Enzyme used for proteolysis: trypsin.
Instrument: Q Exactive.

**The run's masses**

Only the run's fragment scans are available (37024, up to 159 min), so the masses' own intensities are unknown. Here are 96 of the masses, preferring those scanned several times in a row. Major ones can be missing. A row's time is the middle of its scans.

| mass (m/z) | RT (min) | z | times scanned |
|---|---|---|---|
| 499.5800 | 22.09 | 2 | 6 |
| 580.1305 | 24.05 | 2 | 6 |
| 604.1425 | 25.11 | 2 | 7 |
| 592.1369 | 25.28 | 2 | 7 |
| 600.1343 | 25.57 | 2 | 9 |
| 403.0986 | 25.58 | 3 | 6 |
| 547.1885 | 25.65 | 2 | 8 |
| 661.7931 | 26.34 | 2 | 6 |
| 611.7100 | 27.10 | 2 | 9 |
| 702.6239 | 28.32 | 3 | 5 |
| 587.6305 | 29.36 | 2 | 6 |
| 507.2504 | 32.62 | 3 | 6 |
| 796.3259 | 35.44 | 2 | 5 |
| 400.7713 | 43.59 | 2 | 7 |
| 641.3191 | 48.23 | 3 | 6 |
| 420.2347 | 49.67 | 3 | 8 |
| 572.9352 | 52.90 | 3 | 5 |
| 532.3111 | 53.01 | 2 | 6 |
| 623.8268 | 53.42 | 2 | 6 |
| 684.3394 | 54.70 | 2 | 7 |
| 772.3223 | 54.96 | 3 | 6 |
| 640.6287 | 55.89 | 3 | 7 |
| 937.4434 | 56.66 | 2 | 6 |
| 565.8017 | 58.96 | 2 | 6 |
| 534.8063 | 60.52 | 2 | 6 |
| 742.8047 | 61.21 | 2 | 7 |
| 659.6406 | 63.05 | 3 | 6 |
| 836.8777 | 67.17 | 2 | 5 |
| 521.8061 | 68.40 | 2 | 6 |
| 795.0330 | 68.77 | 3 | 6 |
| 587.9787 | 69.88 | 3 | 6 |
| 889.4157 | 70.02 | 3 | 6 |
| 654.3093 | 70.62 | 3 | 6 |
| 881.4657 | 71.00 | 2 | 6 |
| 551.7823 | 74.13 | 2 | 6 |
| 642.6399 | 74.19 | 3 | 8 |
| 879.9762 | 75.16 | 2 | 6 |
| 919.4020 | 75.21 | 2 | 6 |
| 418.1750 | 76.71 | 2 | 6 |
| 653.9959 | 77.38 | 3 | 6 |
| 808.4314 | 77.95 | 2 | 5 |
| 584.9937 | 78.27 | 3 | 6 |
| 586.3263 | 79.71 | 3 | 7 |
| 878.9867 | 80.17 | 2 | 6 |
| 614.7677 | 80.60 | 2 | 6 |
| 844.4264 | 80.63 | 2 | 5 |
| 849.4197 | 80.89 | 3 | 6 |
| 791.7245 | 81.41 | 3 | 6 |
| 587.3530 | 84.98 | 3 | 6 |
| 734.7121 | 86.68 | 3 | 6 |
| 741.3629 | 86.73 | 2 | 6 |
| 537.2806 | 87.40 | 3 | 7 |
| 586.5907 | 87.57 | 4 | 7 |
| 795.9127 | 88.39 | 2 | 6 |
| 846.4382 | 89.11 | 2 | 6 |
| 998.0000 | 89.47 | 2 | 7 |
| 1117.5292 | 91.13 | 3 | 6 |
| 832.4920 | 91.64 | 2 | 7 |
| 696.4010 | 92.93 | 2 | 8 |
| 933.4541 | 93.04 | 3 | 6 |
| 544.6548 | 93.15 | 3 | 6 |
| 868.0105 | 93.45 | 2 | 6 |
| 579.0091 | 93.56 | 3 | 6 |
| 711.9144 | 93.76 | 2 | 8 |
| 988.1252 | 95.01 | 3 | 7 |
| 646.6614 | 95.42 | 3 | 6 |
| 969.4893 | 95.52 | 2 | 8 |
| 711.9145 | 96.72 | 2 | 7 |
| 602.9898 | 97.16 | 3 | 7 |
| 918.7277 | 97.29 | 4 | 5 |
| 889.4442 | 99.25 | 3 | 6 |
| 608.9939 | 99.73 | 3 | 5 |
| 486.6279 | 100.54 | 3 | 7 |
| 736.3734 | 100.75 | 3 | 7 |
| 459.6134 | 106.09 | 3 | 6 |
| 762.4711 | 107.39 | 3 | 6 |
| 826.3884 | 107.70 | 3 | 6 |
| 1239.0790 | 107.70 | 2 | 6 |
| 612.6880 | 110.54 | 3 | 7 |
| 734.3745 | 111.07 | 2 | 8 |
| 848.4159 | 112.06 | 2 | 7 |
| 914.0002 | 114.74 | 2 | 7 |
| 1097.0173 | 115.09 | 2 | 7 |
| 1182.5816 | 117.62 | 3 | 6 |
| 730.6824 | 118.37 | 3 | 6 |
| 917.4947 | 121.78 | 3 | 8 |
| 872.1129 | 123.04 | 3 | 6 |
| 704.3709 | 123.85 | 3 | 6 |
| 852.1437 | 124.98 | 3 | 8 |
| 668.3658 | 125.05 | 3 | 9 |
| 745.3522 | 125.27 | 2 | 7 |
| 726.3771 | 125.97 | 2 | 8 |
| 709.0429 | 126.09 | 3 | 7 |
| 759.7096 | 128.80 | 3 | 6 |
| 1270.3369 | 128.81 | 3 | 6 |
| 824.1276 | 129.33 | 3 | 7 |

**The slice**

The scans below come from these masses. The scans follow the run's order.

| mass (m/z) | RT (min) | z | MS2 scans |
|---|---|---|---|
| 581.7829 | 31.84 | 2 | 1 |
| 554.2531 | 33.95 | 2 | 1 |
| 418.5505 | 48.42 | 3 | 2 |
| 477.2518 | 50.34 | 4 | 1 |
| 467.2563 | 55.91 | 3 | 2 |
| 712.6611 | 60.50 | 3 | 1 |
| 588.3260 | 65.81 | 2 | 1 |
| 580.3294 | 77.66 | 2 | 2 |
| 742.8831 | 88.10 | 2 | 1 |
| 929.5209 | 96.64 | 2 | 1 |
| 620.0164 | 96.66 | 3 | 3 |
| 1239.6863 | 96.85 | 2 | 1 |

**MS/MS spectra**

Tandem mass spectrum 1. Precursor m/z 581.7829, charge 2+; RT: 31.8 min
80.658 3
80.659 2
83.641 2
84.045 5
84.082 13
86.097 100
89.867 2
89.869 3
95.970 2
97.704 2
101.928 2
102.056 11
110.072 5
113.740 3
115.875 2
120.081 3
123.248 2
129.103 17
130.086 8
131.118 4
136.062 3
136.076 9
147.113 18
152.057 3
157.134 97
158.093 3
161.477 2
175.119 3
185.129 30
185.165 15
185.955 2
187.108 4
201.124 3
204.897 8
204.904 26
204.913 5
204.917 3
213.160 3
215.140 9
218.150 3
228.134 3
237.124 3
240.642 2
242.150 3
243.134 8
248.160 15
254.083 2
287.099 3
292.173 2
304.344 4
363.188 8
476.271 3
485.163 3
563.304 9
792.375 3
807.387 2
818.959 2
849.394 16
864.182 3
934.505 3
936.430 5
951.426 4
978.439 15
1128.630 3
Peptide: AIEGGGDSIDTK - almost certain
Annotation: 147.113 y1, 248.160 y2, 363.188 y3, 476.271 y4, 563.304 y5, 792.375 y8, 849.394 y9, 978.439 y10, 185.129 b2, 129.103 y1-18, 130.086 y1-17, 157.134 a2, 201.124 internal-SI, 215.140 internal-IE-28, 243.134 internal-IE, 287.099 internal-GGGD, 84.045 imm E-18, 84.082 imm K-17, 86.097 imm L/I, 102.056 imm E

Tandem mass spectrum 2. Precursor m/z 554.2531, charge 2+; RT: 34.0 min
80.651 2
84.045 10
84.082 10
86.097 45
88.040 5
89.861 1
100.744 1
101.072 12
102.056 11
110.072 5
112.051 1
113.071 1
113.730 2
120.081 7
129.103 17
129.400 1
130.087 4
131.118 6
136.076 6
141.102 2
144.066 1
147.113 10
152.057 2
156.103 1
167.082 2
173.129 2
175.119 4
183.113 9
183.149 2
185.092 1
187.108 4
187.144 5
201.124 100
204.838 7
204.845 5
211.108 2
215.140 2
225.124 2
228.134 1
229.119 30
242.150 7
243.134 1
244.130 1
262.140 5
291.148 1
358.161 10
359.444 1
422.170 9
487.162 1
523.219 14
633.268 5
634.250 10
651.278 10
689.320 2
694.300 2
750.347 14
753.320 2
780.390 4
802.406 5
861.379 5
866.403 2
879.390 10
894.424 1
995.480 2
Peptide: DLEVQTC[Carbamidomethyl]DK - almost certain
Annotation: 147.113 y1, 262.140 y2, 422.170 y3, 523.219 y4, 651.278 y5, 750.347 y6, 879.390 y7, 229.119 b2, 358.161 b3, 129.103 y1-18, 130.087 y1-17, 244.130 y2-18, 633.268 y5-18, 634.250 y5-17, 861.379 y7-18, 211.108 b2-18, 88.040 a1, 201.124 a2, 215.140 internal-LE-28, 225.124 internal-LE-18, 228.134 internal-VQ, 243.134 internal-LE, 84.045 imm E-18, 84.082 imm K-17, 86.097 imm L/I, 101.072 imm Q, 102.056 imm E

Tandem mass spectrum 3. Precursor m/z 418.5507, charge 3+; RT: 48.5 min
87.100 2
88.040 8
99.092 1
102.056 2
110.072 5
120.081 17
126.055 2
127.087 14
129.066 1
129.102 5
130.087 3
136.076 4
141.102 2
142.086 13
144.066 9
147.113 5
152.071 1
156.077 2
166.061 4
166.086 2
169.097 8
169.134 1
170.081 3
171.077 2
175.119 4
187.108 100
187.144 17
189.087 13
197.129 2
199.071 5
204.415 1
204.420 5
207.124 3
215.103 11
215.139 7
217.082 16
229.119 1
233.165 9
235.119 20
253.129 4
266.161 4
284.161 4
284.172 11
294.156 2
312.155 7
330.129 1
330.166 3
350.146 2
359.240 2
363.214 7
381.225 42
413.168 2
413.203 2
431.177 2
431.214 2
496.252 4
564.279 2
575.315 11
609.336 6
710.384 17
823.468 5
Peptide: DVDTITLDPHK - almost certain
Annotation: 147.113 y1, 284.172 y2, 381.225 y3, 496.252 y4, 609.336 y5, 710.384 y6, 823.468 y7, 215.103 b2, 330.129 b3, 431.177 b4, 129.102 y1-18, 130.087 y1-17, 266.161 y2-18, 363.214 y3-18, 413.168 b4-18, 88.040 a1, 187.108 a2, 187.144 internal-TI-28, 189.087 internal-DT-28, 197.129 internal-TI-18, 199.071 internal-DT-18, 207.124 internal-PH-28, 215.139 internal-TI, 217.082 internal-DT, 229.119 internal-LD, 235.119 internal-PH, 312.155 internal-DTI-18, 330.166 internal-DTI, 350.146 internal-DPH, 431.214 internal-DTIT, 110.072 imm H

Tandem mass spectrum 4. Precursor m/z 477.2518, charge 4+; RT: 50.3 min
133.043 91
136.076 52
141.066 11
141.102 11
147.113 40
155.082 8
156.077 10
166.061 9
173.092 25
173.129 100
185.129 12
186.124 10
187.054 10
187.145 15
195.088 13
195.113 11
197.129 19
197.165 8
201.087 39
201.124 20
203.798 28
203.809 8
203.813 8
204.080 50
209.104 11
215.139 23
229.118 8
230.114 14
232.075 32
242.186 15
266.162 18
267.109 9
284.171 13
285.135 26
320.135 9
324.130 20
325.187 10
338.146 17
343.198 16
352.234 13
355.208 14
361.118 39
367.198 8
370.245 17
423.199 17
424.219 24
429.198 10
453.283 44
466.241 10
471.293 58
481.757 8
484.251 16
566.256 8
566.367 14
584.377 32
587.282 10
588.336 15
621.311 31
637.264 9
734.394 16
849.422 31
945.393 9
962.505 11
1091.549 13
Peptide: KLQTLC[Carbamidomethyl]AEIDIHEAHK - almost certain
Annotation: 147.113 y1, 284.171 y2, 355.208 y3, 484.251 y4, 621.311 y5, 734.394 y6, 849.422 y7, 962.505 y8, 481.757 y8(2+), 1091.549 y9, 242.186 b2, 370.245 b3, 471.293 b4, 584.377 b5, 266.162 y2-18, 466.241 y4-18, 352.234 b3-18, 453.283 b4-18, 566.367 b5-18, 320.135 internal-HEA-18, 325.187 internal-LQT-18, 338.146 internal-HEA, 343.198 internal-LQT, 361.118 internal-C[Carbamidomethyl]AE, 429.198 internal-AEID, 133.043 imm C(cam)

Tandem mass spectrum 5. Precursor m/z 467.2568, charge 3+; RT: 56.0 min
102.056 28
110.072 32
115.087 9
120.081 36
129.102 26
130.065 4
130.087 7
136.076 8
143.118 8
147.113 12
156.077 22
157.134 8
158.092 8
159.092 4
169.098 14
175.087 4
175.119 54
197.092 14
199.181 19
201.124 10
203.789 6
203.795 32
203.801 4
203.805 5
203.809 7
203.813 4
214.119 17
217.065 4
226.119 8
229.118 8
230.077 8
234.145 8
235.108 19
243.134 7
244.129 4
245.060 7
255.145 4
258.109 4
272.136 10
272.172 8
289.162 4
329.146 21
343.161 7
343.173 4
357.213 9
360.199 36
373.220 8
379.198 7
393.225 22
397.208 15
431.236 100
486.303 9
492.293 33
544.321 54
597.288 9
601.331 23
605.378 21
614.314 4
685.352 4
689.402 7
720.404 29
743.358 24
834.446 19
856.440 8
Peptide: DKLEQELIAANR - almost certain
Annotation: 175.119 y1, 289.162 y2, 360.199 y3, 431.236 y4, 544.321 y5, 244.129 b2, 357.213 b3, 614.314 b5, 743.358 b6, 856.440 b7, 158.092 y1-17, 272.136 y2-17, 343.173 y3-17, 226.119 b2-18, 597.288 b5-17, 102.056 imm E

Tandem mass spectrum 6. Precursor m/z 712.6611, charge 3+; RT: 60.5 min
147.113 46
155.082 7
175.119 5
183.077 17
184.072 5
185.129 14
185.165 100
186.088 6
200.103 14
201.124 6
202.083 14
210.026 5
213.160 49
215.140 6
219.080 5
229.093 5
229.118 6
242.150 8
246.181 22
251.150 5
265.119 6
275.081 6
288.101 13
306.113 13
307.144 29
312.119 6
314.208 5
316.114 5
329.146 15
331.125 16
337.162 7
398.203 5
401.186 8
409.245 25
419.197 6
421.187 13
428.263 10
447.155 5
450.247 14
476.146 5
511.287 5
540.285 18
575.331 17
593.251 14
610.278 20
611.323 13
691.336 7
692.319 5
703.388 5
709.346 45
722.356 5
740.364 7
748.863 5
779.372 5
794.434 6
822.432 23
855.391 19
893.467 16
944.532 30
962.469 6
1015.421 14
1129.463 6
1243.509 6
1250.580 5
Peptide: QAHLC[Carbamidomethyl]VLANNC[Carbamidomethyl]DEAMYVK - almost certain
Annotation: 147.113 y1, 246.181 y2, 409.245 y3, 540.285 y4, 611.323 y5, 740.364 y6, 855.391 y7, 1015.421 y8, 1129.463 y9, 1243.509 y10, 200.103 b2, 337.162 b3, 450.247 b4, 610.278 b5, 709.346 b6, 822.432 b7, 893.467 b8, 722.356 y6-18, 419.197 y7-18(2+), 183.077 b2-17, 593.251 b5-17, 691.336 b6-18, 692.319 b6-17, 794.434 a7, 185.129 internal-LA, 185.165 internal-VL-28, 186.088 internal-AN, 213.160 internal-VL, 229.093 internal-NN, 251.150 internal-HL, 275.081 internal-NC[Carbamidomethyl], 316.114 internal-DEA, 447.155 internal-DEAM, 476.146 internal-C[Carbamidomethyl]DEA

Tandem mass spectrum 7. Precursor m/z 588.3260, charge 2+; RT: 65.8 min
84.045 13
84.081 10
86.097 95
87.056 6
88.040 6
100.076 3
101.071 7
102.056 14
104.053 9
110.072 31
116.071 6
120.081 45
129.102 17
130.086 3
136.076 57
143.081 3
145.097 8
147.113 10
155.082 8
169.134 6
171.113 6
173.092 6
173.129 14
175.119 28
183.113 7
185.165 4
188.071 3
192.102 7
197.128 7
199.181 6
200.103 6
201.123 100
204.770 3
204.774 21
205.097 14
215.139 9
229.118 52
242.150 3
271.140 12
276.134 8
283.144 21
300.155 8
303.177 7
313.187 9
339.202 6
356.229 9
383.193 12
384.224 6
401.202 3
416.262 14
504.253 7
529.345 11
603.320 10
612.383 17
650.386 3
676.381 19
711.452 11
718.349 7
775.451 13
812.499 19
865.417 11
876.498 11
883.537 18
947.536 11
Peptide: DLATVM[Oxidation]ILQR - almost certain
Annotation: 175.119 y1, 303.177 y2, 416.262 y3, 529.345 y4, 676.381 y5, 775.451 y6, 876.498 y7, 947.536 y8, 229.118 b2, 300.155 b3, 401.202 b4, 612.383 y5-64, 711.452 y6-64, 812.499 y7-64, 883.537 y8-64, 383.193 b4-18, 88.040 a1, 201.123 a2, 145.097 internal-AT-28, 155.082 internal-AT-18, 173.092 internal-AT, 242.150 internal-LQ, 84.045 imm Q-17, 86.097 imm L/I, 101.071 imm Q, 104.053 imm M

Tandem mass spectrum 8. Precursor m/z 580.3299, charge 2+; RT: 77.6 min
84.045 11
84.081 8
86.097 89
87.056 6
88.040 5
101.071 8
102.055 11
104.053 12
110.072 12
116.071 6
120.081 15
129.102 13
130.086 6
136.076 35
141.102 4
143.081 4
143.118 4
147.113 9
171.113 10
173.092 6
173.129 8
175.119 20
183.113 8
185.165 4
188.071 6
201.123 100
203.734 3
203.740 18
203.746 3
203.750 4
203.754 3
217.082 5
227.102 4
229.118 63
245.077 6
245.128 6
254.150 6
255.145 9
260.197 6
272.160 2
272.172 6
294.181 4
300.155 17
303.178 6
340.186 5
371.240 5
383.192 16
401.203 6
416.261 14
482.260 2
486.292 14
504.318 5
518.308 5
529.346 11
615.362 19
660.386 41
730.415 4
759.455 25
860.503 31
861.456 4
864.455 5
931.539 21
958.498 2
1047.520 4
Compared with scan 7, this peptide measures about 15.99 Da lighter. The peaks in common include that scan's b2, b3, b4, y1, y2, y3 and y4. Moved by the same mass: scan 7's y5 to 660.386, y6 to 759.455, y7 to 860.503, y8 to 931.539.
Peptide: DLATVMILQR - almost certain
Annotation: 175.119 y1, 303.178 y2, 416.261 y3, 529.346 y4, 660.386 y5, 759.455 y6, 860.503 y7, 931.539 y8, 229.118 b2, 300.155 b3, 401.203 b4, 383.192 b4-18, 482.260 b5-18, 88.040 a1, 201.123 a2, 272.160 a3, 173.092 internal-AT, 84.045 imm Q-17, 86.097 imm L/I, 101.071 imm Q, 104.053 imm M

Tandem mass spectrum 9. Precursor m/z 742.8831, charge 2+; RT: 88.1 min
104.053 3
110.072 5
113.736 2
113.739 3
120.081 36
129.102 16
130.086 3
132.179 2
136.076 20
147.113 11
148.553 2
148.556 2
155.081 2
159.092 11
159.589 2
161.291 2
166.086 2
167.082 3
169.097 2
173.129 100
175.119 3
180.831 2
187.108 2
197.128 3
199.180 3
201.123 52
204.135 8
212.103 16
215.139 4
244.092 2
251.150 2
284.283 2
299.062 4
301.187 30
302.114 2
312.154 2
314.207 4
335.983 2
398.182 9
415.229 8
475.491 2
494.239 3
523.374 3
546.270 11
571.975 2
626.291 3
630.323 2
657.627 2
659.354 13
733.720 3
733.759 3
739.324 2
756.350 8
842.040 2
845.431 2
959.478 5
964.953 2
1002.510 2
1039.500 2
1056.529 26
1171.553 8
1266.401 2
Peptide: SLLDPNWIMNPGK - almost certain
Annotation: 147.113 y1, 204.135 y2, 301.187 y3, 415.229 y4, 546.270 y5, 659.354 y6, 845.431 y7, 959.478 y8, 1056.529 y9, 1171.553 y10, 201.123 b2, 314.207 b3, 129.102 y1-18, 130.086 y1-17, 187.108 y2-17, 1039.500 y9-17, 173.129 a2, 155.081 internal-PG, 212.103 internal-PN, 398.182 internal-PNW, 756.350 internal-PNWIMN, 104.053 imm M, 159.092 imm W

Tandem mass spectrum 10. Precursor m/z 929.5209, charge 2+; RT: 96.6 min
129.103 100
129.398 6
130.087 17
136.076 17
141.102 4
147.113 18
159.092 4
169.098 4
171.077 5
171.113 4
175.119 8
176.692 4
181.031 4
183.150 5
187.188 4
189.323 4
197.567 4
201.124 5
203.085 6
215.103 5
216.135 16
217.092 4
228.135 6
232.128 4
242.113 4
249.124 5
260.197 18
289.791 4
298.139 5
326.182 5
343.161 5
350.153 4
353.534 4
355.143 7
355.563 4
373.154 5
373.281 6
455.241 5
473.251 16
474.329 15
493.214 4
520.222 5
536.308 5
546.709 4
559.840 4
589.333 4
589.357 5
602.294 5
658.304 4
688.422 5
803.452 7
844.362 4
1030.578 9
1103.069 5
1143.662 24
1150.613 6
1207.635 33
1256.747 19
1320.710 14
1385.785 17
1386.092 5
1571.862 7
Peptide: ASKWELLNLDVDTILK - almost certain
Annotation: 147.113 y1, 260.197 y2, 373.281 y3, 474.329 y4, 589.357 y5, 688.422 y6, 803.452 y7, 1030.578 y9, 1143.662 y10, 1256.747 y11, 1385.785 y12, 1571.862 y13, 473.251 b4, 602.294 b5, 129.103 y1-18, 130.087 y1-17, 455.241 b4-18, 343.161 internal-NLD, 159.092 imm W
Probable co-eluting peptide: MASTFIGNSTAIQELFK/2 at m/z 929.48, with 203.085 b2, 536.308 y4, 1150.613 y10, 1207.635 y11, 1320.710 y12

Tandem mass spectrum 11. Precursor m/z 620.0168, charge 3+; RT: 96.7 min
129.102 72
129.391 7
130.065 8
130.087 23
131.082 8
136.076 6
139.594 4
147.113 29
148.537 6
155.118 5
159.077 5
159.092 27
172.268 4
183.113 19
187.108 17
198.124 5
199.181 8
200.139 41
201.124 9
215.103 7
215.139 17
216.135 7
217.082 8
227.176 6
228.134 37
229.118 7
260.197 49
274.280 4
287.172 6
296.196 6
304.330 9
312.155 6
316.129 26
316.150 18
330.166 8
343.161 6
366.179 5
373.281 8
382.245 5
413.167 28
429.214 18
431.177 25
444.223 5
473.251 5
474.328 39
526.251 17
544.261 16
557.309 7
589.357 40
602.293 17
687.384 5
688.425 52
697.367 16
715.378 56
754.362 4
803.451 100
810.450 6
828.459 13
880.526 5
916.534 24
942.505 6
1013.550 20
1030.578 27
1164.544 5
Same neutral mass as scan 10, at another charge and at about the same time. Shared peaks include scan 10's y1, y2, y3, y4, y5, y6, y7 and y9.
Peptide: ASKWELLNLDVDTILK - almost certain
Annotation: 147.113 y1, 260.197 y2, 373.281 y3, 474.328 y4, 589.357 y5, 688.425 y6, 803.451 y7, 916.534 y8, 1030.578 y9, 159.077 b2, 287.172 b3, 473.251 b4, 602.293 b5, 715.378 b6, 828.459 b7, 942.505 b8, 129.102 y1-18, 130.087 y1-17, 1013.550 y9-17, 697.367 b6-18, 810.450 b7-18, 131.082 a2, 687.384 a6, 187.108 internal-DV-28, 198.124 internal-SK-18, 199.181 internal-LL-28, 200.139 internal-LN-28, 201.124 internal-LD-28, 215.103 internal-DV, 215.139 internal-TI, 216.135 internal-SK, 217.082 internal-DT, 227.176 internal-LL, 228.134 internal-LN, 229.118 internal-LD, 312.155 internal-DTI-18, 316.129 internal-WE, 316.150 internal-VDT, 330.166 internal-DTI, 343.161 internal-NLD, 429.214 internal-WEL, 431.177 internal-DVDT, 444.223 internal-KWE, 557.309 internal-KWEL, 159.092 imm W

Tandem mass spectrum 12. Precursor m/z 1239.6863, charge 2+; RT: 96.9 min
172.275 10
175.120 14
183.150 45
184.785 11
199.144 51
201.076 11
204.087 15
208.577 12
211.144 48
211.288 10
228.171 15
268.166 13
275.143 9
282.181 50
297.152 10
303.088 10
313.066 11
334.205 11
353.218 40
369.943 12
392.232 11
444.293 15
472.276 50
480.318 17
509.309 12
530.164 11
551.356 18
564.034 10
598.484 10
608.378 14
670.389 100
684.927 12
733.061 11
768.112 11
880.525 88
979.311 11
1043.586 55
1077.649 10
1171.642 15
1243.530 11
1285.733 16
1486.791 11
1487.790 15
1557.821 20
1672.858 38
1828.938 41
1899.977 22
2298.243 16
Peptide: VVVPLAAGVDASDLQYPIPEGVLR - almost certain
Annotation: 175.120 y1, 444.293 y4, 670.389 y6, 880.525 y8, 1043.586 y9, 1171.642 y10, 1486.791 y13, 1557.821 y14, 1672.858 y15, 1828.938 y17, 1899.977 y18, 199.144 b2, 183.150 internal-PL-28, 211.144 internal-PL, 282.181 internal-PLA, 353.218 internal-PLAA, 509.309 internal-PLAAGV, 1487.790 y13 13C

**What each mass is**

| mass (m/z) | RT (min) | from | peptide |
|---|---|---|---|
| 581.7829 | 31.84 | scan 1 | AIEGGGDSIDTK |
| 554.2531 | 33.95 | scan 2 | DLEVQTC[Carbamidomethyl]DK |
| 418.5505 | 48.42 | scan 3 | DVDTITLDPHK |
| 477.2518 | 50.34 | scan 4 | KLQTLC[Carbamidomethyl]AEIDIHEAHK |
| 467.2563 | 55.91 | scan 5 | DKLEQELIAANR |
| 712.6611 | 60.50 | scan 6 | QAHLC[Carbamidomethyl]VLANNC[Carbamidomethyl]DEAMYVK |
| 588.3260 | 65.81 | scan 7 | DLATVM[Oxidation]ILQR |
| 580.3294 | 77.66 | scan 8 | DLATVMILQR |
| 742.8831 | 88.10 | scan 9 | SLLDPNWIMNPGK |
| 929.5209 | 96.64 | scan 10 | ASKWELLNLDVDTILK |
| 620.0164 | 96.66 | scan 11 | ASKWELLNLDVDTILK |
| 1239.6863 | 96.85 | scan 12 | VVVPLAAGVDASDLQYPIPEGVLR |